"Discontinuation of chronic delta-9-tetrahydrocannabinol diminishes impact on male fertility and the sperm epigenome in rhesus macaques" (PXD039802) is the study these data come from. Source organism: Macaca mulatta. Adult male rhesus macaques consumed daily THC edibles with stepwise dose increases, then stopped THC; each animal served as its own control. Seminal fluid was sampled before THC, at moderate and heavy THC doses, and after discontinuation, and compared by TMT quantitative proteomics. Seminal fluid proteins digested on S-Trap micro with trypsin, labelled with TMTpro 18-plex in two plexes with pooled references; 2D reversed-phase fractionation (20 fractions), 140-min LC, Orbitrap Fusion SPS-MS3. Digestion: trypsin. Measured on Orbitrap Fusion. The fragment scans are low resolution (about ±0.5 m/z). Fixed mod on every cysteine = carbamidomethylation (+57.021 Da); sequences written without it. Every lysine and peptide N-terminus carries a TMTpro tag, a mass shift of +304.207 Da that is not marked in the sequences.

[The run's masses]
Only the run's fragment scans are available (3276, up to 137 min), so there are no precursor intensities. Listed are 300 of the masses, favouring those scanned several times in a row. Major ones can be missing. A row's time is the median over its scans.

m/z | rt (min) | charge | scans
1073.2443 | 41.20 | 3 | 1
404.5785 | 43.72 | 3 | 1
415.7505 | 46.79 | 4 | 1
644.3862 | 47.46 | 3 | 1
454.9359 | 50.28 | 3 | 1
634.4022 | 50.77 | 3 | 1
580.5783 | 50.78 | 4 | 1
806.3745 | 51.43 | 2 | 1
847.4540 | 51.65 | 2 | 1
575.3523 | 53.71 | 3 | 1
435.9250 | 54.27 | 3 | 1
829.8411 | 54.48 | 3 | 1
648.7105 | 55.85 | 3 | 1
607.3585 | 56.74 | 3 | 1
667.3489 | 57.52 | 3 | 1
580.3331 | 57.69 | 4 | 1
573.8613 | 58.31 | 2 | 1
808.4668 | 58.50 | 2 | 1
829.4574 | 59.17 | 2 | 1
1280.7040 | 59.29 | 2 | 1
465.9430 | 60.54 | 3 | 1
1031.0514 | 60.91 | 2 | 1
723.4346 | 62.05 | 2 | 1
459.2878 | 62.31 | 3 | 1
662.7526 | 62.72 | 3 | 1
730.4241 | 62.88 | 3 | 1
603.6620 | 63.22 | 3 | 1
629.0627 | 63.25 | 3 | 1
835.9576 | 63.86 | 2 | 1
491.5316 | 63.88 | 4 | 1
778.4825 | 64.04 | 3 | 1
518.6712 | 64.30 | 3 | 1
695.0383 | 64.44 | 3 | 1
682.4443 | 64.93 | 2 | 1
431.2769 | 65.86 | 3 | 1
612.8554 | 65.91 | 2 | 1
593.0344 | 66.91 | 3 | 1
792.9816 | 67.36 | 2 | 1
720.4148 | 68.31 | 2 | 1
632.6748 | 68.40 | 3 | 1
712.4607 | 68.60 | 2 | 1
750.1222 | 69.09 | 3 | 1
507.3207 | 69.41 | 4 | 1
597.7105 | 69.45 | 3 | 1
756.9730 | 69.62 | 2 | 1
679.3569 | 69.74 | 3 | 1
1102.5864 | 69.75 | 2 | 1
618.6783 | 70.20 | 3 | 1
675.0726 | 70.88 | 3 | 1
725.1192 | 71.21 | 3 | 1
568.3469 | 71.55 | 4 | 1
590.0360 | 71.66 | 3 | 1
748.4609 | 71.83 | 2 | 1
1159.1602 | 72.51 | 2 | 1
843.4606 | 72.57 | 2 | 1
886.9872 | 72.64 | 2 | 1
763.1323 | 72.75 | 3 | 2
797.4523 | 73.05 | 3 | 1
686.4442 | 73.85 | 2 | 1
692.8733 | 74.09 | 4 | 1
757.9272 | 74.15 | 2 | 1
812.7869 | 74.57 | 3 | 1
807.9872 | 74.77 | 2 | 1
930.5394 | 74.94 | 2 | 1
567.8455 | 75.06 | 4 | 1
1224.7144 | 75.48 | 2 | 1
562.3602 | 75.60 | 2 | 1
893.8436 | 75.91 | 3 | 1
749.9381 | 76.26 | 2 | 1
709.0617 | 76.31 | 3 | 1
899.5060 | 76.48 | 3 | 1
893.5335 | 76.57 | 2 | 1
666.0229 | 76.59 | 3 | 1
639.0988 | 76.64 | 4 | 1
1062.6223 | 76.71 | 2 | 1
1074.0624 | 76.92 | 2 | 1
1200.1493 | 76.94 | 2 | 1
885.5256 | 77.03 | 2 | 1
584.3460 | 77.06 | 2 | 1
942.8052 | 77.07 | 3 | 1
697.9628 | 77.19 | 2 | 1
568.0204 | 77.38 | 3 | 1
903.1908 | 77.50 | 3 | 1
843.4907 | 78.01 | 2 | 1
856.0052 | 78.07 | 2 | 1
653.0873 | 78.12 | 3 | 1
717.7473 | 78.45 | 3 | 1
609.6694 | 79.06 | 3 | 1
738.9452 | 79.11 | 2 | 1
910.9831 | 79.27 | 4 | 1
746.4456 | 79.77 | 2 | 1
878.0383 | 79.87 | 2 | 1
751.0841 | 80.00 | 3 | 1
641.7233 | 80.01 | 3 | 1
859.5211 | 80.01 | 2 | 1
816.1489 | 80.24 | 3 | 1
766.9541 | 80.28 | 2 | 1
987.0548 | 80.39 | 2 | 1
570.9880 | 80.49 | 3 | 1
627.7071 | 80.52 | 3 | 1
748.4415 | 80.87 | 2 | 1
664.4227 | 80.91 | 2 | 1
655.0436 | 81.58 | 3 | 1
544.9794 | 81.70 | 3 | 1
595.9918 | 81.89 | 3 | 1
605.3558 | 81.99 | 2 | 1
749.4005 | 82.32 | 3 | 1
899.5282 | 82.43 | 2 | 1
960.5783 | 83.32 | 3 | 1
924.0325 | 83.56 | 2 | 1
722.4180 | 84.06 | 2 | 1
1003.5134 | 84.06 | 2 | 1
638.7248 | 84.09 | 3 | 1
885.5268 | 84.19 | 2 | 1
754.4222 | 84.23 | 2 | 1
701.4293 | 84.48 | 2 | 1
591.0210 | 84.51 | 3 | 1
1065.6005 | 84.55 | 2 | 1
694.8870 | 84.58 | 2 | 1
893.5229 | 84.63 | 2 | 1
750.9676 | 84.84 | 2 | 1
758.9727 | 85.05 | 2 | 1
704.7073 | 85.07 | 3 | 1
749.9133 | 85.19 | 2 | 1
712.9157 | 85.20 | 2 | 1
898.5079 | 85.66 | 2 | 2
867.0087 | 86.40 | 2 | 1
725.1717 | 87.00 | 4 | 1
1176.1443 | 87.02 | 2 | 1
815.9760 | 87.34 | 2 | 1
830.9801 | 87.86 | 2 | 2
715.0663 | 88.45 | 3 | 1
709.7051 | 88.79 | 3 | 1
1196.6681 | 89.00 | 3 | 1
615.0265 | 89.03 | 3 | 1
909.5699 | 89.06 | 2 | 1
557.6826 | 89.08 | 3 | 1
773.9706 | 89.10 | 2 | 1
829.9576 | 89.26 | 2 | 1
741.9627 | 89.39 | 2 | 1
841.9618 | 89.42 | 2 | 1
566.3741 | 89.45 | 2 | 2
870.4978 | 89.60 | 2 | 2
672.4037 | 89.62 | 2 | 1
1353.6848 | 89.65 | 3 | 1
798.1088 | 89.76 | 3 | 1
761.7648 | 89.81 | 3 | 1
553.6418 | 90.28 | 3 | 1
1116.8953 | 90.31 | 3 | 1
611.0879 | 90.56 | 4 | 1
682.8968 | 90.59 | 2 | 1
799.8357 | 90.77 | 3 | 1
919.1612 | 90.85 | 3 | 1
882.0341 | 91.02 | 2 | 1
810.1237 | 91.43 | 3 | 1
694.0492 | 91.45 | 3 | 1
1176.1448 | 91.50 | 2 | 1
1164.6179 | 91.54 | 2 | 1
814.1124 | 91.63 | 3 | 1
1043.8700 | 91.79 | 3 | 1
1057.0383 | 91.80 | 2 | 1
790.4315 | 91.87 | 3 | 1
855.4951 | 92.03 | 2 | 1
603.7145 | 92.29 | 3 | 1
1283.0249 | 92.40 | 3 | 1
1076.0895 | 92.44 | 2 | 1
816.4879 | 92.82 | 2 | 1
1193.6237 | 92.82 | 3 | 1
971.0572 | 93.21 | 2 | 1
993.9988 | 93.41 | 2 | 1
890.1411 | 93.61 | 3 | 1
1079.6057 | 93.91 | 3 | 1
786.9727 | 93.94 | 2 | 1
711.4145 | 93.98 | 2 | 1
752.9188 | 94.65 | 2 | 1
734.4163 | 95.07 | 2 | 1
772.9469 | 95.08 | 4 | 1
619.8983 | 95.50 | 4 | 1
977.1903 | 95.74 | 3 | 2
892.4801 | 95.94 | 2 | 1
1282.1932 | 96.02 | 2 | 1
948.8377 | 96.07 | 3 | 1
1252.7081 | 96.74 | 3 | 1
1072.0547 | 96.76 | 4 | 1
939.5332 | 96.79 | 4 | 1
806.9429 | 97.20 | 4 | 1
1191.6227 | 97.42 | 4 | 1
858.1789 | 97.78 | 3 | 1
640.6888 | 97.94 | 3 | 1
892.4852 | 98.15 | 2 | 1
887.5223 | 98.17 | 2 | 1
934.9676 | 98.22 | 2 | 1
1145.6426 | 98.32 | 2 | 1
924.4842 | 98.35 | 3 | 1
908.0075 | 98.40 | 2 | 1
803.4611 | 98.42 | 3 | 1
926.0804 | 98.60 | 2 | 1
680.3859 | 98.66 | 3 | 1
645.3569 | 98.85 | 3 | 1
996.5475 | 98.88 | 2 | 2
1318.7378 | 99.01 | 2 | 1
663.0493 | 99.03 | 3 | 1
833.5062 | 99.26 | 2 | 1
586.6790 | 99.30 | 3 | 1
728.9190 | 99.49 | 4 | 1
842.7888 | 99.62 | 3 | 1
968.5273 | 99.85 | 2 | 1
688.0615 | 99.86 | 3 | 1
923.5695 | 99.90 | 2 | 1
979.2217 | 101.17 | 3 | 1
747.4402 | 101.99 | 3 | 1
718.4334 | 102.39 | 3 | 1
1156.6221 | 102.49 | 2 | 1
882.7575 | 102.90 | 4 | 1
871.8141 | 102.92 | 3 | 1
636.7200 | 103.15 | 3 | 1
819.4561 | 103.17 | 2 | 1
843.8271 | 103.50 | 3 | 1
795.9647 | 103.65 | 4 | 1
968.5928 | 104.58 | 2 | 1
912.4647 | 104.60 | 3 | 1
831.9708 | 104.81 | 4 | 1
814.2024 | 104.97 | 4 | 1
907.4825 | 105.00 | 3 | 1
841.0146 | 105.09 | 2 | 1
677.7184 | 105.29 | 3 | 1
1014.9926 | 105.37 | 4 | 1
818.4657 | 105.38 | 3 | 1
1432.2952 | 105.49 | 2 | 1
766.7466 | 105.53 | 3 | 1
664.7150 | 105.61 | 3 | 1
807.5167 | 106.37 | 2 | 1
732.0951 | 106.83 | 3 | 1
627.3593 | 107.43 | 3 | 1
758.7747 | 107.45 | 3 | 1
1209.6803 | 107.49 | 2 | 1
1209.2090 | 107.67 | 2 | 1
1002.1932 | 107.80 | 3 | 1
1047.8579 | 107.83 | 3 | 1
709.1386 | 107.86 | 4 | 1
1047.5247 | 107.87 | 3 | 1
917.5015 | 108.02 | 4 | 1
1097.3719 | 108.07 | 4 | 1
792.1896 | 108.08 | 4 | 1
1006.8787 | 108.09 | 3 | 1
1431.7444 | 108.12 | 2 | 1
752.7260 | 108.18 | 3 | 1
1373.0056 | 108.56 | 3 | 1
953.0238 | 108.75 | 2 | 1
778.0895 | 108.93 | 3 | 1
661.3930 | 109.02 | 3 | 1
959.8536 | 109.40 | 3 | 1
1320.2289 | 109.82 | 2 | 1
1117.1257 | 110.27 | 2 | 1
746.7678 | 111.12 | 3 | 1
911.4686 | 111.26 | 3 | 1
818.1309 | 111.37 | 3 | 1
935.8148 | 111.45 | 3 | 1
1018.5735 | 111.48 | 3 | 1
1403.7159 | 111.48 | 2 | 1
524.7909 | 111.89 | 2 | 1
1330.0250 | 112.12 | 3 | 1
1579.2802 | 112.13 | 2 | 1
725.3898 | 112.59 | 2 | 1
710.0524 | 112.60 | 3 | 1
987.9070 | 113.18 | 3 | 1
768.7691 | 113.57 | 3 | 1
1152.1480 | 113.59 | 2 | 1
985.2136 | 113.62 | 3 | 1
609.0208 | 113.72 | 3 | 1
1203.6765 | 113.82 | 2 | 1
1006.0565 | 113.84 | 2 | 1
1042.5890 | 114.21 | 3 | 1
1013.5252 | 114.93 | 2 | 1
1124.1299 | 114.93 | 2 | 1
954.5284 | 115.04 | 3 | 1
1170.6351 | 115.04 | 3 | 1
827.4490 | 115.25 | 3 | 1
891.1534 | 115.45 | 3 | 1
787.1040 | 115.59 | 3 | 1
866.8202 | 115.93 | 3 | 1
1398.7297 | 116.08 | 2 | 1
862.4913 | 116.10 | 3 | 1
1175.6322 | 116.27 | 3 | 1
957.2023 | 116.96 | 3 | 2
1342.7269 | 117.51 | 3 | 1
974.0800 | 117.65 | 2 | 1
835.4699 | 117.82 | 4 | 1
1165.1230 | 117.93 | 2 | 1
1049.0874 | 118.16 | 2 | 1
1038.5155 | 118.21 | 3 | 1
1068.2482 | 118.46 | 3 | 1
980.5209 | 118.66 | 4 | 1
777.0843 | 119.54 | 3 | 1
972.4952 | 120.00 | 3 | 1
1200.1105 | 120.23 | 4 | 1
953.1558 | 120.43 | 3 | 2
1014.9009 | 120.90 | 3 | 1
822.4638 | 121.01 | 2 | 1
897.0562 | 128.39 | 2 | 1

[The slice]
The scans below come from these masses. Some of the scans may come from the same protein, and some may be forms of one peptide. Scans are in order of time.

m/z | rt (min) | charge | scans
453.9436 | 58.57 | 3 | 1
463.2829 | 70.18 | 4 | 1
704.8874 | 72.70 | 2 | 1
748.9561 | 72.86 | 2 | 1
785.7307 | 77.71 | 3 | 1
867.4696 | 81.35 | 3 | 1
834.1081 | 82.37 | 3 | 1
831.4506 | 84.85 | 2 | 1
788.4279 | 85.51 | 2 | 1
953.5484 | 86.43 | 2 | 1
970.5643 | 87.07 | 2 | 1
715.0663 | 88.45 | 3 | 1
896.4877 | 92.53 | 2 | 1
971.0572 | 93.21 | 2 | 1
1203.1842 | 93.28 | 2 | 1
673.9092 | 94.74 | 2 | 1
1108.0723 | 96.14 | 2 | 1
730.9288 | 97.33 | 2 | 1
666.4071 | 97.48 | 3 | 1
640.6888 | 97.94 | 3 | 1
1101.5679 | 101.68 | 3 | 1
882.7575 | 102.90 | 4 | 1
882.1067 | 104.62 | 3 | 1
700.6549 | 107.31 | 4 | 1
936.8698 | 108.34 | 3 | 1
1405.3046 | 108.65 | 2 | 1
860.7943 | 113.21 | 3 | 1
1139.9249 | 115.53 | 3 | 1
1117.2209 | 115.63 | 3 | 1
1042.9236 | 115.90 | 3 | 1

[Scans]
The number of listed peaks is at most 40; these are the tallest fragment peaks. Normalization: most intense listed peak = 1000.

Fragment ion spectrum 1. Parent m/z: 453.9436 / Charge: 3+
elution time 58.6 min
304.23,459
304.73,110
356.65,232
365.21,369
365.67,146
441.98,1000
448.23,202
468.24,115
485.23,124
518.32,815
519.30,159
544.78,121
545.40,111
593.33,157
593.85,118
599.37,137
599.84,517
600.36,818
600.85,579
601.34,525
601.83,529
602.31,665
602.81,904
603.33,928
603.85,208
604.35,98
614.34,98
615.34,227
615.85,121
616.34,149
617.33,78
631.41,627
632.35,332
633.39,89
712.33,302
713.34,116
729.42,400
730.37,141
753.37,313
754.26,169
Suggested sequence: VNLPFGRPR 99%
From: Ectonucleotide pyrophosphatase/phosphodiesterase family member 3 (ENPP3, F6TH66)
Fragment matches: y6++ = 365.67; prec-H2O+++ = 448.23; y4 = 485.23; b2 = 518.32; b2 iso1 = 519.30; b7++ = 544.78; b8++ = 593.33; a3 = 603.33; b3-NH3 = 614.34; b3 = 631.41; y6 = 729.42; y6 iso1 = 730.37

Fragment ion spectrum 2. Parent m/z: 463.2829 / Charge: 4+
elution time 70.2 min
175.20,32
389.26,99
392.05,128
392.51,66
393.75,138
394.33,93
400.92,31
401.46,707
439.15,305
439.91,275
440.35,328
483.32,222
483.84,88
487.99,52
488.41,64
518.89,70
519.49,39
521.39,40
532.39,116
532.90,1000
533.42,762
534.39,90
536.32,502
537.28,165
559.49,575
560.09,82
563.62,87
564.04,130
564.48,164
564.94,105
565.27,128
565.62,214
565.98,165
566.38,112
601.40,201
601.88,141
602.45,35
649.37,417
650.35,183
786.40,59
Suggested sequence: IDKVHLFVDR 99%
From: Ectonucleotide pyrophosphatase/phosphodiesterase family member 3 (ENPP3, F6TH66)
Fragment matches: y1 = 175.20; y3 = 389.26; y6++ = 393.75; b5+++ = 401.46; b6+++ = 439.15; y8+++ = 440.35; b3++ = 483.32; b4++ = 532.90; b2 = 533.42; b2 iso1 = 534.39; y4 = 536.32; y4 iso1 = 537.28; b9+++ = 559.49; b5++ = 601.40; y5 = 649.37; y5 iso1 = 650.35; y6 = 786.40

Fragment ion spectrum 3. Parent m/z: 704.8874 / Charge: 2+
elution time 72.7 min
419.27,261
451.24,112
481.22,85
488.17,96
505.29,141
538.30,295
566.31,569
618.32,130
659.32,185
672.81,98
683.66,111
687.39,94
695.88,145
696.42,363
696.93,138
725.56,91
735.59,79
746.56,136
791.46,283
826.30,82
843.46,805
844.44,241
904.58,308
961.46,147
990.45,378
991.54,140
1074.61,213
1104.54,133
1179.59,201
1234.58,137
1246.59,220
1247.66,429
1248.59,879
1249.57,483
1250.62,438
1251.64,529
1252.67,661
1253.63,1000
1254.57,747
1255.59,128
Suggested sequence: NFPQLGLCR 99%
From: WAP four-disulfide core domain protein 2 (WFDC2, F7HII1)
Fragment matches: b1 = 419.27; y4-NH3 = 488.17; y4 = 505.29; a2 = 538.30; b2 = 566.31; y5 = 618.32; prec-H2O++ = 695.88; b4 = 791.46; y7 = 843.46; y7 iso1 = 844.44; b5 = 904.58; b6 = 961.46; y8 = 990.45; y8 iso1 = 991.54; b7 = 1074.61; b8 = 1234.58

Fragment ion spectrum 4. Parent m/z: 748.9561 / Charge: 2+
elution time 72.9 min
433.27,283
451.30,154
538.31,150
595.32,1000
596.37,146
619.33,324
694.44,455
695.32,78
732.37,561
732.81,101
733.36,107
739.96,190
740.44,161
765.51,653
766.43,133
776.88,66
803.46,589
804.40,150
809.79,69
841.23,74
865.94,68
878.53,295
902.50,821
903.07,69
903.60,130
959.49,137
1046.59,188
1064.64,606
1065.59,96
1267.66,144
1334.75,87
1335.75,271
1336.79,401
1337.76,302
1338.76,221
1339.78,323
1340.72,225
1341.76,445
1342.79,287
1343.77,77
Suggested sequence: QWLAVGSK 99%
From: Ectonucleotide pyrophosphatase/phosphodiesterase family member 3 (ENPP3, F6TH66)
Fragment matches: b1 = 433.27; y1 = 451.30; y2 = 538.31; y3 = 595.32; y3 iso1 = 596.37; b2 = 619.33; y4 = 694.44; y4 iso1 = 695.32; b3 = 732.37; prec-H2O++ = 739.96; y5 = 765.51; y5 iso1 = 766.43; b4 = 803.46; b4 iso1 = 804.40; y6 = 878.53; b5 = 902.50; b6 = 959.49; b7 = 1046.59; y7 = 1064.64; y7 iso1 = 1065.59

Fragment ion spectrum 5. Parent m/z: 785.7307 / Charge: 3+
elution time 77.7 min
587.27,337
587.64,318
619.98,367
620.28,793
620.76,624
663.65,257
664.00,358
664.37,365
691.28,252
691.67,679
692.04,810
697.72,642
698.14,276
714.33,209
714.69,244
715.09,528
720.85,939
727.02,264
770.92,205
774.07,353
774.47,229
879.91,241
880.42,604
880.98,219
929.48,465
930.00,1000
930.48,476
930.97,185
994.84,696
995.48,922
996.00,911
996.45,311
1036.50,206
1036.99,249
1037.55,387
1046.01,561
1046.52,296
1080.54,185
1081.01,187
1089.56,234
Suggested sequence: KYHLGLCYDVMTSC 45%; else none of these 55%
From: Prostate and testis expressed 2 (PATE2, A0A1D5QFY0), if the peptide is right
Fragment matches: b9+++ = 587.27; b10+++ = 620.28; b11+++ = 664.00; b12+++ = 697.72; b9++ = 880.42; b10++ = 930.00; b11++ = 995.48; b3 = 1037.55; b12++ = 1046.01; b13++ = 1089.56

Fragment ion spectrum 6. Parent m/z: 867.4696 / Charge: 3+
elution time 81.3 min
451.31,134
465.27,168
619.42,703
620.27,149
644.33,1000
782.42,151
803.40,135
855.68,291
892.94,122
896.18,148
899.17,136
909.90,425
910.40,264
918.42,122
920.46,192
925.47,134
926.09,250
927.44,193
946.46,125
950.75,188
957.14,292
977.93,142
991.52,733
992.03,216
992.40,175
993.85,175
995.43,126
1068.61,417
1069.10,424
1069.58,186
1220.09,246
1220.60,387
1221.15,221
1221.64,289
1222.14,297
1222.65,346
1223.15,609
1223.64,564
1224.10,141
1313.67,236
Suggested sequence: CPFPLRPDNGFVNYPAK 99%
From: Beta-2-glycoprotein 1 (APOH, F6UM69)
Fragment matches: y1 = 451.31; b1 = 465.27; y3 = 619.42; y3 iso1 = 620.27; b8++ = 644.33; y4 = 782.42; b11++ = 803.40; b13++ = 909.90; y14++ = 946.46; b14++ = 991.52; y6 = 995.43; y16++ = 1068.61; y9 = 1313.67

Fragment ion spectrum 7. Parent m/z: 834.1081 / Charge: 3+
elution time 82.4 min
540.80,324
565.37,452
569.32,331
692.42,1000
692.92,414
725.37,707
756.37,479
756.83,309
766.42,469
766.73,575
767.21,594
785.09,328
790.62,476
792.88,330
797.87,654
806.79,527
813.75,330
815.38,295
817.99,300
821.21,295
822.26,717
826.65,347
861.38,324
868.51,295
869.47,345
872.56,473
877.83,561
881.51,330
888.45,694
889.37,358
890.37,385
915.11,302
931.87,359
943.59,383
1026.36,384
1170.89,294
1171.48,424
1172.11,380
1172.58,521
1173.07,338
Suggested sequence: IILLADHGMDQTYCNK 99%
From: Ectonucleotide pyrophosphatase/phosphodiesterase family member 3 (ENPP3, F6TH66)
Fragment matches: b7++ = 540.80; y2 = 565.37; b8++ = 569.32; b10++ = 692.42; y3 = 725.37; b11++ = 756.37; b12++ = 806.79; y12++ = 872.56; y4 = 888.45; y4 iso1 = 889.37; b6 = 943.59

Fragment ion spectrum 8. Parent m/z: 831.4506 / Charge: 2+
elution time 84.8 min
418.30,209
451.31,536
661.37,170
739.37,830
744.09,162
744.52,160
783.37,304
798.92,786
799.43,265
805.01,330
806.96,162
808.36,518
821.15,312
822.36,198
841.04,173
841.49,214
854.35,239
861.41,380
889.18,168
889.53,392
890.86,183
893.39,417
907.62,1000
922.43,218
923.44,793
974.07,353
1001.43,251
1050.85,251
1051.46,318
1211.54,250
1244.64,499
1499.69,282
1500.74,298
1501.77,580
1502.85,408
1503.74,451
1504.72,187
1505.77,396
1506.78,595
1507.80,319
Suggested sequence: LGWFDCQK 99%
From: Exportin 7 (XPO7, F6RT93)
Fragment matches: b1 = 418.30; y1 = 451.31; b3 = 661.37; y3 = 739.37; b4 = 808.36; y4 = 854.35; b5 = 923.44; y5 = 1001.43; b7 = 1211.54; y7 = 1244.64

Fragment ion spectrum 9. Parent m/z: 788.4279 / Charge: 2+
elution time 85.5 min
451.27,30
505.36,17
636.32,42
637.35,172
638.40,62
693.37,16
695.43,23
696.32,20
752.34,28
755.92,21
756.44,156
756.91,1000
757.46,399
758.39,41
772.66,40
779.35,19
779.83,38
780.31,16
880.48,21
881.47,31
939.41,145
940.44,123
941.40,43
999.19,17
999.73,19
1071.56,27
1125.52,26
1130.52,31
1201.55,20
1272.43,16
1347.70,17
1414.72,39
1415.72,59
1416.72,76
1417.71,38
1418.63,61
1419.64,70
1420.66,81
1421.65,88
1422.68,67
Suggested sequence: SLMGMDWK 99%
From: Carboxypeptidase (CPVL, F6WTX1)
Fragment matches: y1 = 451.27; b2 = 505.36; b3 = 636.32; y2 = 637.35; y2 iso1 = 638.40; b4 = 693.37; y3 = 752.34; b6 = 939.41; y5 = 940.44; y5 iso1 = 941.40; y6 = 1071.56; b7 = 1125.52

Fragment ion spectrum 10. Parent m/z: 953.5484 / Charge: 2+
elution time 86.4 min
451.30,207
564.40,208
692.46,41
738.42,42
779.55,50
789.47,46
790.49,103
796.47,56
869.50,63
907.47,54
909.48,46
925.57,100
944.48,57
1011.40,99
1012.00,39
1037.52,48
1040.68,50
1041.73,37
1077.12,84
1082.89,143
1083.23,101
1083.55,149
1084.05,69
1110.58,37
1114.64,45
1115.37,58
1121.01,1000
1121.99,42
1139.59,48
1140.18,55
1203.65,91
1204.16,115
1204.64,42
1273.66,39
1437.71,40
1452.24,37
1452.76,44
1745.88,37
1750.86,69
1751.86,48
Suggested sequence: NTLYLQMSSLK 99%
From: IGHV3-13*01 (IGHV3-13, A0AA48SFI7)
Fragment matches: y1 = 451.30; y2 = 564.40; y4 = 738.42; b4-NH3 = 779.55; b4 = 796.47; y5 = 869.50; b5 = 909.48; prec-H2O++ = 944.48; b6 = 1037.52; y7 = 1110.58; y8 = 1273.66; b10-H2O = 1437.71

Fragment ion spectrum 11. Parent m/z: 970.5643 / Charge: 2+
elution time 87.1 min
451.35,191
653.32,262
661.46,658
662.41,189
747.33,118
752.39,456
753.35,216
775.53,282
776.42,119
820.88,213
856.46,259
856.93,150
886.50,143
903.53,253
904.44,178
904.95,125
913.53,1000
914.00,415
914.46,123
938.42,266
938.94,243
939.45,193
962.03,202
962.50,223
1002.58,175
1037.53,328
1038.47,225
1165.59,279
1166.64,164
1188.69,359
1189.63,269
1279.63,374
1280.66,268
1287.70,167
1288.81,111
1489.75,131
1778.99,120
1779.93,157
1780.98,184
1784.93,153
Suggested sequence: NAYVWVQNPLK 99%
From: Epididymal protein 3B (EDDM3B, F7G6N7)
Fragment matches: y1 = 451.35; b3 = 653.32; y3 = 661.46; y3 iso1 = 662.41; b4 = 752.39; b4 iso1 = 753.35; y4 = 775.53; y4 iso1 = 776.42; y5-NH3 = 886.50; y5 = 903.53; y5 iso1 = 904.44; b5 = 938.42; prec-NH3++ = 962.50; y6 = 1002.58; b6 = 1037.53; b6 iso1 = 1038.47; b7 = 1165.59; b7 iso1 = 1166.64; y7 = 1188.69; y7 iso1 = 1189.63; b8 = 1279.63; b8 iso1 = 1280.66; y8 = 1287.70; y8 iso1 = 1288.81; b10 = 1489.75

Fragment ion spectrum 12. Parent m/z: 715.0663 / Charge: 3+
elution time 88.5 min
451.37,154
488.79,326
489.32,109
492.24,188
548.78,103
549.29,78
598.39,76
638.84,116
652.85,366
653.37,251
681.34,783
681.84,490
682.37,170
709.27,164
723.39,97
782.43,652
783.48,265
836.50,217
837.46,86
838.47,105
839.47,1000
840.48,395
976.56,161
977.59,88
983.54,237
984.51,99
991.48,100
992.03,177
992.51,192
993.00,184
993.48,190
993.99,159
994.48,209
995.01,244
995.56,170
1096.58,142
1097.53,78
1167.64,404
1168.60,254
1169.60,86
Suggested sequence: SMEAIFLAHGPSFK 99%
From: Ectonucleotide pyrophosphatase/phosphodiesterase family member 3 (ENPP3, F6TH66)
Fragment matches: y1 = 451.37; y6++ = 488.79; b7++ = 548.78; y2 = 598.39; b9++ = 652.85; b10++ = 681.34; prec-H2O+++ = 709.27; b4 = 723.39; y4 = 782.43; y4 iso1 = 783.48; b5 = 836.50; b5 iso1 = 837.46; y5 = 839.47; y5 iso1 = 840.48; y6 = 976.56; y6 iso1 = 977.59; b6 = 983.54; b6 iso1 = 984.51; b7 = 1096.58; b7 iso1 = 1097.53; b8 = 1167.64; b8 iso1 = 1168.60

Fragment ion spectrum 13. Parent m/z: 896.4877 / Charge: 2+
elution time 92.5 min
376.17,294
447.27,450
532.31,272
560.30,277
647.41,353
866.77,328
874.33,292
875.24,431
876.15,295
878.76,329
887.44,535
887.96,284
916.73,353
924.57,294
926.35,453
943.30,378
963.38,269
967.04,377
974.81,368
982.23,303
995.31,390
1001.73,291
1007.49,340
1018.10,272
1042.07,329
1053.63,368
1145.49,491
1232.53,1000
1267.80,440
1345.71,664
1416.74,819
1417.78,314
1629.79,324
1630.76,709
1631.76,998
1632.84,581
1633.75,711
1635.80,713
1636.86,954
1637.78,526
Suggested sequence: AALSGSYVNFGVFR 90%
From: Exportin 7 (XPO7, F6RT93)
Fragment matches: b1 = 376.17; b2 = 447.27; a3 = 532.31; b3 = 560.30; b4 = 647.41; prec-H2O++ = 887.44; y8 = 1001.73; b8 = 1053.63; y10 = 1145.49; y11 = 1232.53; y12 = 1345.71; y13 = 1416.74; y13 iso1 = 1417.78

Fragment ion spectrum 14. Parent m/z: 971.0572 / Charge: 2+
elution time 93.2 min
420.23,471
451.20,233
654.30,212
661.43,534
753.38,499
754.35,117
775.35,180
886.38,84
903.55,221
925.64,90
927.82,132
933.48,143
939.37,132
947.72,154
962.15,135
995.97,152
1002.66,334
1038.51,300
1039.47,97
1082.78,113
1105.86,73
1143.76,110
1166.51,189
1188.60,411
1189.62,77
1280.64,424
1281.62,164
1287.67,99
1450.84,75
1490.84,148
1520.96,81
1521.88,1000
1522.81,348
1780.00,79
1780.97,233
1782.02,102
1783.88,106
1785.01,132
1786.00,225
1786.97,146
Against scan 11, the neutral mass is about 0.99 Da heavier. The peaks in common include scan 11's y1, y3, y4, y5, y6, y7 and y8.
Suggested sequence: N[Deamidated]AYVWVQNPLK 99%
From: Epididymal protein 3B (EDDM3B, F7G6N7)
Fragment matches: b1 = 420.23; y1 = 451.20; b3 = 654.30; y3 = 661.43; b4 = 753.38; b4 iso1 = 754.35; y4 = 775.35; y5 = 903.55; b5 = 939.37; prec-H2O++ = 962.15; y6 = 1002.66; b6 = 1038.51; b6 iso1 = 1039.47; b7 = 1166.51; y7 = 1188.60; y7 iso1 = 1189.62; b8 = 1280.64; b8 iso1 = 1281.62; y8 = 1287.67; y9 = 1450.84; b10 = 1490.84; y10 = 1521.88; y10 iso1 = 1522.81

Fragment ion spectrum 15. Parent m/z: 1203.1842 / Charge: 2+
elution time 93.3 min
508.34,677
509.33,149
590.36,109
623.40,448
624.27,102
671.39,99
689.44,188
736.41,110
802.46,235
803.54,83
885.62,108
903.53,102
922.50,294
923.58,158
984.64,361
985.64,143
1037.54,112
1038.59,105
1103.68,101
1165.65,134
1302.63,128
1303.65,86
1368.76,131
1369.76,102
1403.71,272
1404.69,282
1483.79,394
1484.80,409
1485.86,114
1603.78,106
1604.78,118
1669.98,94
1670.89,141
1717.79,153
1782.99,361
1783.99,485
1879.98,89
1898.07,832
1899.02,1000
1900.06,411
Suggested sequence: unidentified

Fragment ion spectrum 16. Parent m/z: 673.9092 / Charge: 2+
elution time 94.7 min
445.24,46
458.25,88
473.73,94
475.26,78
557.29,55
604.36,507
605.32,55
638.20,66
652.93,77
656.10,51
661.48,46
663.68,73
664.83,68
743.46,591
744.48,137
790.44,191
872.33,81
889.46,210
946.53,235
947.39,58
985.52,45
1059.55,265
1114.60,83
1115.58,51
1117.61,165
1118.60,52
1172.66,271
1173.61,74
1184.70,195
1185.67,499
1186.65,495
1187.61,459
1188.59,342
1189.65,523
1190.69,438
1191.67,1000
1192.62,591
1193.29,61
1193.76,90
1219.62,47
Suggested sequence: GLEWVGLIR 99%
From: IGHV3-13*01 (IGHV3-13, A0AA48SFI7)
Fragment matches: y4 = 458.25; b2 = 475.26; y5 = 557.29; b3 = 604.36; b3 iso1 = 605.32; y6 = 743.46; y6 iso1 = 744.48; b4 = 790.44; y7 = 872.33; b5 = 889.46; b6 = 946.53; b6 iso1 = 947.39; y8 = 985.52; b7 = 1059.55; b8 = 1172.66; b8 iso1 = 1173.61

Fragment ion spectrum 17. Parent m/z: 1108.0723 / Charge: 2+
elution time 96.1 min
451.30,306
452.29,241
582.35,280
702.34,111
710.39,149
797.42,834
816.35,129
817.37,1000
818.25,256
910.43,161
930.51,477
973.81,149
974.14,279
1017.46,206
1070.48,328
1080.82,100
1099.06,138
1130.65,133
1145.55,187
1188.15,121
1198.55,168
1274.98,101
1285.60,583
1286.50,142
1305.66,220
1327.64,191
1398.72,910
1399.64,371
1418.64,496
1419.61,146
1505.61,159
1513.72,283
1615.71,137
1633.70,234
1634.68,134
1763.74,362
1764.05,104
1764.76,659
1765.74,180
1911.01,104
Suggested sequence: FSYDLSQCISQMK 99%
From: Golgi membrane protein 1 (GOLM1, F7FX41)
Fragment matches: y1 = 451.30; y2 = 582.35; b3 = 702.34; y3 = 710.39; y4 = 797.42; b4 = 817.37; b4 iso1 = 818.25; y5 = 910.43; b5 = 930.51; b6 = 1017.46; y6 = 1070.48; prec-H2O++ = 1099.06; b7 = 1145.55; y7 = 1198.55; y8 = 1285.60; y8 iso1 = 1286.50; b8 = 1305.66; y9 = 1398.72; y9 iso1 = 1399.64; b9 = 1418.64; b9 iso1 = 1419.61; b10 = 1505.61; y10 = 1513.72; b11-H2O = 1615.71; b11 = 1633.70; b11 iso1 = 1634.68; y12 = 1763.74; b12 = 1764.76; b12 iso1 = 1765.74

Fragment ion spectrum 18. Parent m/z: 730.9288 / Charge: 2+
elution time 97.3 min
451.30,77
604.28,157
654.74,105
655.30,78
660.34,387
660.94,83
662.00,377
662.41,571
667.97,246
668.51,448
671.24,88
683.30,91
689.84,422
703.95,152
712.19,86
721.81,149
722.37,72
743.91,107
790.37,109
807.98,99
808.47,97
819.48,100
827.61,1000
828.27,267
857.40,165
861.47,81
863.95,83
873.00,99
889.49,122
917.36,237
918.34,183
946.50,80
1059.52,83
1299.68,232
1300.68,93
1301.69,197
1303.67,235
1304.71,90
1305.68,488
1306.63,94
Compared with scan 16, the neutral mass is about 114.04 Da heavier. Shared peaks include scan 16's b3, b4, b5, b6 and b7. Shifted by that mass: scan 16's y5 to 671.24 (y6 here), y6 to 857.40 (y7 here).
Suggested sequence: GLEWVGLIRN 70%; else none of these 30%
From: IGHV3-13*01 (IGHV3-13, A0AA48SFI7), if the peptide is right
Fragment matches: b3 = 604.28; y6 = 671.24; prec-H2O++ = 721.81; b4 = 790.37; y7 = 857.40; a5 = 861.47; b5 = 889.49; b6 = 946.50; b7 = 1059.52

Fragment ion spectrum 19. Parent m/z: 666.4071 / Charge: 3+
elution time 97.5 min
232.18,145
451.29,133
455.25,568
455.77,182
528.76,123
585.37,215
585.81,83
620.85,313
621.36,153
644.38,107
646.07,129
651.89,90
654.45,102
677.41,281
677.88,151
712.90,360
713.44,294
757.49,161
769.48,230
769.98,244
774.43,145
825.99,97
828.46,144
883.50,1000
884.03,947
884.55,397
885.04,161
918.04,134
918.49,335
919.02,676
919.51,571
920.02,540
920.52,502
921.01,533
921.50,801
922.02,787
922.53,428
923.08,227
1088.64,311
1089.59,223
Suggested sequence: GKDFLALALLDGR 99%
From: Agrin (AGRN, A0A1D5QLN8)
Fragment matches: y2 = 232.18; b3++ = 455.25; b4++ = 528.76; b5++ = 585.37; b6++ = 620.85; y6 = 644.38; b7++ = 677.41; b8++ = 712.90; y7 = 757.49; b9++ = 769.98; b10++ = 825.99; y8 = 828.46; b11++ = 883.50; y10 = 1088.64; y10 iso1 = 1089.59

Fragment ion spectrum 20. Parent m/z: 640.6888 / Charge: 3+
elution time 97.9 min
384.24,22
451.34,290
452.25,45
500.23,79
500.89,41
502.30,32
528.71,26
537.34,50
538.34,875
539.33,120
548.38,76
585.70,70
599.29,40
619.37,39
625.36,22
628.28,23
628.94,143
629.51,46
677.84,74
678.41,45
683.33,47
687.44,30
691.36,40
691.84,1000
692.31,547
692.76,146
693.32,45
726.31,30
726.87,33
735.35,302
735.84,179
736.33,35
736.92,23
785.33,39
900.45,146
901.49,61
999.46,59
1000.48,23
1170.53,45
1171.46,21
Suggested sequence: MYWDVGNLVSK 99%
From: Tyrosine-protein kinase receptor (NTRK2, F7DGW1)
Fragment matches: y1 = 451.34; b5++ = 500.23; b6++ = 528.71; y2 = 538.34; y2 iso1 = 539.33; b7++ = 585.70; b2 = 599.29; y3-H2O = 619.37; b9++ = 691.84; b10-H2O++ = 726.31; b10++ = 735.35; b3 = 785.33; b4 = 900.45; b4 iso1 = 901.49; b5 = 999.46; b5 iso1 = 1000.48; b7 = 1170.53; b7 iso1 = 1171.46

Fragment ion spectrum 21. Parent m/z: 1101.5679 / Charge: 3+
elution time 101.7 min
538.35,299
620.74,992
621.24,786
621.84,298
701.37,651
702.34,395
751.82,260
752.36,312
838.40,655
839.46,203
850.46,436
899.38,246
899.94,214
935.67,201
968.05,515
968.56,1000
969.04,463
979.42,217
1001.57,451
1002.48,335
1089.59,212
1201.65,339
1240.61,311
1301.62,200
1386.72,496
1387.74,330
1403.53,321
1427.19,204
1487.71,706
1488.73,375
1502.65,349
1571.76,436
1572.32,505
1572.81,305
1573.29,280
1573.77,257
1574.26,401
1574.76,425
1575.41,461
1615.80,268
Suggested sequence: QSCAVENFYVLTVTGQSLYHYSK 99%
From: Prostate and testis expressed 2 (PATE2, A0A1D5QFY0)
Fragment matches: y2 = 538.35; y3 = 701.37; b10++ = 751.82; y4 = 838.40; y4 iso1 = 839.46; b5 = 850.46; b13-H2O++ = 899.38; b6 = 979.42; y5 = 1001.57; y5 iso1 = 1002.48; y7 = 1201.65; b8 = 1240.61; b20++ = 1301.62; y9 = 1386.72; y9 iso1 = 1387.74; b9 = 1403.53; y10 = 1487.71; y10 iso1 = 1488.73; b10 = 1502.65; b11 = 1615.80

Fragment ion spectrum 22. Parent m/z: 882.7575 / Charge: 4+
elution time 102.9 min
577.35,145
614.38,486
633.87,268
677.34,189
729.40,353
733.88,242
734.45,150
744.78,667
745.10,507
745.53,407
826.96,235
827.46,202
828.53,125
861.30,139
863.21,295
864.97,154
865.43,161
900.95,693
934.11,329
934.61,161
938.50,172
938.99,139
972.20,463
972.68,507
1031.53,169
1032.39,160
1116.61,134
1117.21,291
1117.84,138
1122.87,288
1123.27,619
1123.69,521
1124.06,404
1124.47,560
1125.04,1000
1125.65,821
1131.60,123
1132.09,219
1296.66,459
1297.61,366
Suggested sequence: SAEKEISLWFKPEELVDYK 99%
From: Nucleoside diphosphate kinase (NME2, F7H6X2)
Fragment matches: b5++ or y9+++ = 577.35; y2 = 614.38; b6++ = 633.87; b7++ = 677.34; y3 = 729.40; b8++ = 733.88; b11+++ = 744.78; b9++ = 826.96; b14+++ = 863.21; y9++ = 865.43; b10++ or b15+++ = 900.95; b16+++ = 934.11; y10++ = 938.50; y11++ = 1031.53; b11++ = 1116.61; y13-H2O++ = 1122.87; y13++ = 1132.09; y8 = 1296.66; y8 iso1 = 1297.61

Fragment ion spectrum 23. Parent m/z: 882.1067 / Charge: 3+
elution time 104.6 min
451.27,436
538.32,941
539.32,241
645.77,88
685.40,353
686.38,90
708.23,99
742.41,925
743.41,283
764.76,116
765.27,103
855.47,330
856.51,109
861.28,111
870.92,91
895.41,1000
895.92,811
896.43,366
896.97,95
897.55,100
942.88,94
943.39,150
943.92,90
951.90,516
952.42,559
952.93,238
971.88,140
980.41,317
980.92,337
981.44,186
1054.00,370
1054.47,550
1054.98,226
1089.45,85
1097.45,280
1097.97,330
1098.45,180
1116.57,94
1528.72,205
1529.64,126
Suggested sequence: LSCMTNCEDINFLGFSK 90%
From: Prostate and testis expressed 2 (PATE2, A0A1D5QFY0)
Fragment matches: y1 = 451.27; y2 = 538.32; y2 iso1 = 539.32; y3 = 685.40; y3 iso1 = 686.38; b9++ = 708.23; y4 = 742.41; y4 iso1 = 743.41; b10++ = 764.76; y5 = 855.47; y5 iso1 = 856.51; b12++ = 895.41; b13-H2O++ = 942.88; b13++ = 952.42; b14-H2O++ or b14-NH3++ = 971.88; b14++ = 980.92; b15++ = 1054.47; b16++ = 1097.97; y7 = 1116.57; b10 = 1528.72; b10 iso1 = 1529.64

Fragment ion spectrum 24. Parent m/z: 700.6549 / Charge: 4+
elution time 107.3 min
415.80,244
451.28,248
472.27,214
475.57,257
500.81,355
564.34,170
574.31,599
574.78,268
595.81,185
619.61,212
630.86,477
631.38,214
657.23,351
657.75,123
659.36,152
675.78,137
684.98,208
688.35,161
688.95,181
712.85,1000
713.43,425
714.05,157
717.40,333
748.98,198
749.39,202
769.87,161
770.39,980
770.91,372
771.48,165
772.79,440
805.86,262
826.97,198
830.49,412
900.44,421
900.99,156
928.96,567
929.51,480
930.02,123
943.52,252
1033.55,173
Suggested sequence: DLAILLGM[Oxidation]LDPAEKDEK 99%
From: Peroxiredoxin-6 (PRDX6, F7F6H0)
Fragment matches: y1 = 451.28; y4++ = 564.34; b8++ = 574.31; b9++ = 630.86; b10++ = 688.35; y7++ = 712.85; b4 = 717.40; y8++ = 770.39; b12++ = 772.79; y9++ = 826.97; b5 = 830.49; y10++ = 900.44; y11++ = 928.96; b6 = 943.52

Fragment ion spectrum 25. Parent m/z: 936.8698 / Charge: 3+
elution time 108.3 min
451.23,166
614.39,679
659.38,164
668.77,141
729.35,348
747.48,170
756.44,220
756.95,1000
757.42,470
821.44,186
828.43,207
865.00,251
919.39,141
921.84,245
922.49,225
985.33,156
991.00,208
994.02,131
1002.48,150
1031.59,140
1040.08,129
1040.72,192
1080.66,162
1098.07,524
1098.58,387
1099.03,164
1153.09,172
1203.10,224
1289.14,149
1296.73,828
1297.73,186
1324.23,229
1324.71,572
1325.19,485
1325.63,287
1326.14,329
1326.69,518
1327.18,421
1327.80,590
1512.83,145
Against scan 22, this peptide measures about 719.41 Da lighter. Shared peaks include scan 22's y2, y3, y8 and y9++. Moved by the same mass, divided by the ion's charge: scan 22's b11++ to 756.95 (b7++ here).
Suggested sequence: EISLWFKPEELVDYK 99%
From: Nucleoside diphosphate kinase (NME2, F7H6X2)
Fragment matches: y1 = 451.23; y2 = 614.39; y3 = 729.35; b4 = 747.48; b7++ = 756.95; y4 = 828.43; y9++ = 865.00; b11++ = 991.00; y11++ or b12-H2O++ = 1031.59; b12++ = 1040.72; b6 = 1080.66; b13++ = 1098.07; y8 = 1296.73; y8 iso1 = 1297.73; b7 = 1512.83

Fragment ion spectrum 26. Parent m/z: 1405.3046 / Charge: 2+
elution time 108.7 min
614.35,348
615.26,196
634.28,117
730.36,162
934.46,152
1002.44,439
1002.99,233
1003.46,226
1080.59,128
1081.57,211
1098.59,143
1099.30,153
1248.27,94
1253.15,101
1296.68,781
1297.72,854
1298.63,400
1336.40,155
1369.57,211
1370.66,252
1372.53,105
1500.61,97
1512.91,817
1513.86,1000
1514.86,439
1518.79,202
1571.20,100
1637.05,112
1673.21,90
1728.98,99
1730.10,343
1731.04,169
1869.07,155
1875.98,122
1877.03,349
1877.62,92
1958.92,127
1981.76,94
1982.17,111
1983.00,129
Suggested sequence: EISLWFKPEELVDYK with an M+1 precursor 90%
From: Nucleoside diphosphate kinase (NME2, F7H6X2)
Fragment matches: y2 = 614.35; b3 = 634.28; b10++ = 934.46; b6 = 1080.59; y8 = 1296.68; b7 = 1512.91; y9 = 1728.98; y10 = 1875.98

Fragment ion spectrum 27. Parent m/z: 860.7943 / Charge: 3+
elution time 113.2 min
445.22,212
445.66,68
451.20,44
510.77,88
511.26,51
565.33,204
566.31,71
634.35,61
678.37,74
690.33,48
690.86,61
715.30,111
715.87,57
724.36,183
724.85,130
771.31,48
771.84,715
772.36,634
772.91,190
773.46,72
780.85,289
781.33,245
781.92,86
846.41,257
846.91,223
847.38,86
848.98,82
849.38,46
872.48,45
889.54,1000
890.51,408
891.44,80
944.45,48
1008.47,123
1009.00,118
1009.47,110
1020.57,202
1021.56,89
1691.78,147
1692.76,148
Suggested sequence: AEYLYTWDTLMPNINK 90%
From: Ectonucleotide pyrophosphatase/phosphodiesterase family member 3 (ENPP3, F6TH66)
Fragment matches: y5++ = 445.22; y1 = 451.20; y6++ = 510.77; y2 = 565.33; y2 iso1 = 566.31; y3 = 678.37; b9-H2O++ = 715.30; b9++ = 724.36; b10-H2O++ = 771.84; b10++ = 780.85; b11++ = 846.41; y5-NH3 = 872.48; y5 = 889.54; y5 iso1 = 890.51; b5 = 944.45; b14++ = 1008.47; y6 = 1020.57; y6 iso1 = 1021.56; b11 = 1691.78; b11 iso1 = 1692.76

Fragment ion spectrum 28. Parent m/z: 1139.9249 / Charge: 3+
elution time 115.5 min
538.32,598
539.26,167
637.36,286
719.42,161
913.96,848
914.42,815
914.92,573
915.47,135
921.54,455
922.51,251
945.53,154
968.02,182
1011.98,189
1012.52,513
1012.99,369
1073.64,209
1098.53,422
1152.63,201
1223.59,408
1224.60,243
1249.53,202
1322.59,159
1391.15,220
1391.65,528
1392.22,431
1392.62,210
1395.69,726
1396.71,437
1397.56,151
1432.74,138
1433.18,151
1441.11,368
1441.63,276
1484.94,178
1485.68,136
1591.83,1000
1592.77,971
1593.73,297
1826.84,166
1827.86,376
Relative to scan 20, the neutral mass is about 1497.71 Da heavier. The peaks in common include scan 20's y2. Moved by the same mass, divided by the ion's charge: scan 20's b5++ to 1249.53 (b20++ here), b9++ to 1441.11 (b24++ here).
Suggested sequence: SITLSCSVAGDPVPNMYWDVGNLVSK 90%
From: Tyrosine-protein kinase receptor (NTRK2, F7DGW1)
Fragment matches: y2 = 538.32; y2 iso1 = 539.26; y3 = 637.36; b4 = 719.42; y13++ = 913.96; y6 = 921.54; y6 iso1 = 922.51; y15++ = 1012.52; y17++ = 1098.53; b8 = 1152.63; b9 = 1223.59; b9 iso1 = 1224.60; b20++ = 1249.53; b23++ = 1391.65; b11 = 1395.69; b11 iso1 = 1396.71; b24++ = 1441.11; b13 = 1591.83; b13 iso1 = 1592.77; y13 = 1826.84

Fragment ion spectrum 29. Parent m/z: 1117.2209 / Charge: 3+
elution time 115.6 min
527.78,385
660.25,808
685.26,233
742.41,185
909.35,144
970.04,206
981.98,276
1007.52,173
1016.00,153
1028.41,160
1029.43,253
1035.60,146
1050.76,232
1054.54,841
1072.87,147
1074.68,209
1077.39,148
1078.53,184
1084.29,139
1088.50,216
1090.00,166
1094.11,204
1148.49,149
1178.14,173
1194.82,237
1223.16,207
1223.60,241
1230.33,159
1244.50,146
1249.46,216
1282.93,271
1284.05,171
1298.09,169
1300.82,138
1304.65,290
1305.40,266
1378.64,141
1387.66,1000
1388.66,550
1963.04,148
Suggested sequence: MPMWSSYTVPQLGDTSPLPPTVPDCLR 60%; else none of these 40%
From: Ectonucleotide pyrophosphatase/phosphodiesterase family member 3 (ENPP3, F6TH66), if the peptide is right
Fragment matches: y9++ = 527.78; y5 = 660.25; y6-NH3 = 742.41; y18++ = 981.98; y9 = 1054.54; b18++ = 1148.49; b9 = 1387.66; b9 iso1 = 1388.66; y18 = 1963.04

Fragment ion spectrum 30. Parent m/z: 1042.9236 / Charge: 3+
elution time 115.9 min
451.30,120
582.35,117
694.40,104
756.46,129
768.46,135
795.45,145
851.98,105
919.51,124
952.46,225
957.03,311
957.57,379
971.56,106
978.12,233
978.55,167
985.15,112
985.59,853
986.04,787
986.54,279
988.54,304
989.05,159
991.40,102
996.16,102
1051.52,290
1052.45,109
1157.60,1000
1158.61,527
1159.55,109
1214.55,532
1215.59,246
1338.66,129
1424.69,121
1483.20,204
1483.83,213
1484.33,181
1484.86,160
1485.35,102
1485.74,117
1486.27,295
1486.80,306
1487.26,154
Suggested sequence: FLEEEVYPLLKPYESVMK 99%
From: Adenylosuccinate lyase (ADSL, H9Z5Q5)
Fragment matches: y1 = 451.30; y2 = 582.35; b3 = 694.40; y4 = 768.46; a4 or y8++ = 795.45; y9++ = 851.98; b5 = 952.46; y11++ = 957.57; b11++ = 985.59; b6 = 1051.52; b6 iso1 = 1052.45; y7 = 1157.60; y7 iso1 = 1158.61; b7 = 1214.55; b7 iso1 = 1215.59; b17++ or y17++ = 1338.66; b9 = 1424.69

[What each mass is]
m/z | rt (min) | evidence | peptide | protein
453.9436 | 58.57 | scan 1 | VNLPFGRPR | ENPP3
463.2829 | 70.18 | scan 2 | IDKVHLFVDR | ENPP3
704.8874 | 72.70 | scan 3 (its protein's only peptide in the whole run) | NFPQLGLCR | WFDC2 (rests on one peptide)
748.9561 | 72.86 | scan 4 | QWLAVGSK | ENPP3
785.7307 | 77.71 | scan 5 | KYHLGLCYDVMTSC (only a guess) | PATE2, if the peptide is right
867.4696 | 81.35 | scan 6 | CPFPLRPDNGFVNYPAK | APOH
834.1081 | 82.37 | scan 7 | IILLADHGMDQTYCNK | ENPP3
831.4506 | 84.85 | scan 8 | LGWFDCQK | XPO7
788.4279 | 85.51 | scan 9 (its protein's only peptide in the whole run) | SLMGMDWK | CPVL (rests on one peptide)
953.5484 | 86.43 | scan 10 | NTLYLQMSSLK | IGHV3-13
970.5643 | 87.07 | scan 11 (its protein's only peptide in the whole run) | NAYVWVQNPLK | EDDM3B (rests on one peptide)
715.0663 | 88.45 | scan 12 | SMEAIFLAHGPSFK | ENPP3
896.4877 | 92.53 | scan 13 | AALSGSYVNFGVFR | XPO7
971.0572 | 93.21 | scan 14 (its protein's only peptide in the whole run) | N[Deamidated]AYVWVQNPLK | EDDM3B (rests on one peptide)
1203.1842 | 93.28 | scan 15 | no label | -
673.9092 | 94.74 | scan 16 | GLEWVGLIR | IGHV3-13
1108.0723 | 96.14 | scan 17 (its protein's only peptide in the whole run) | FSYDLSQCISQMK | GOLM1 (rests on one peptide)
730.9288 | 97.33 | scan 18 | GLEWVGLIRN (uncertain) | IGHV3-13, if the peptide is right
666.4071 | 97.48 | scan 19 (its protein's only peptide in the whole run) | GKDFLALALLDGR | AGRN (rests on one peptide)
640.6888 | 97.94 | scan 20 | MYWDVGNLVSK | NTRK2
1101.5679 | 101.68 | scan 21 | QSCAVENFYVLTVTGQSLYHYSK | PATE2
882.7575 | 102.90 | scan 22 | SAEKEISLWFKPEELVDYK | NME2
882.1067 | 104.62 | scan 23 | LSCMTNCEDINFLGFSK | PATE2
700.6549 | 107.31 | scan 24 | DLAILLGM[Oxidation]LDPAEKDEK | PRDX6
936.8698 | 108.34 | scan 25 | EISLWFKPEELVDYK | NME2
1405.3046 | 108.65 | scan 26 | EISLWFKPEELVDYK with an M+1 precursor | NME2
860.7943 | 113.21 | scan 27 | AEYLYTWDTLMPNINK | ENPP3
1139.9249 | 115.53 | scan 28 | SITLSCSVAGDPVPNMYWDVGNLVSK | NTRK2
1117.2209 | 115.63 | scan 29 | MPMWSSYTVPQLGDTSPLPPTVPDCLR (uncertain) | ENPP3, if the peptide is right
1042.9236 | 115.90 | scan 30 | FLEEEVYPLLKPYESVMK | ADSL

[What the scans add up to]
- Scans 1, 2, 4, 7, 12 and 27: 6 peptides of Ectonucleotide pyrophosphatase/phosphodiesterase family member 3 (ENPP3, F6TH66). These scans cover residues 171-186, 367-382, 455-472, 490-503 and 605-613 of its 874 residues. Scan 29 may belong here too.
- Scans 8 and 13: 2 peptides of Exportin 7 (XPO7, F6RT93). These scans cover residues 118-125 and 841-854 of its 1158 residues.
- Scans 10 and 16: 2 peptides of IGHV3-13*01 (IGHV3-13, A0AA48SFI7). These scans cover residues 63-71 and 98-108 of its 119 residues. Scan 18 may belong here too.
- Scans 20 and 28: 2 peptides of Tyrosine-protein kinase receptor (NTRK2, F7DGW1). These scans cover residues 213-238 of its 838 residues.
- Scans 21 and 23: 2 peptides of Prostate and testis expressed 2 (PATE2, A0A1D5QFY0). These scans cover residues 72-111 of its 130 residues. Scan 5 may belong here too.
- Scans 22, 25 and 26: 2 peptides of Nucleoside diphosphate kinase (NME2, F7H6X2). These scans cover residues 240-258 of its 267 residues.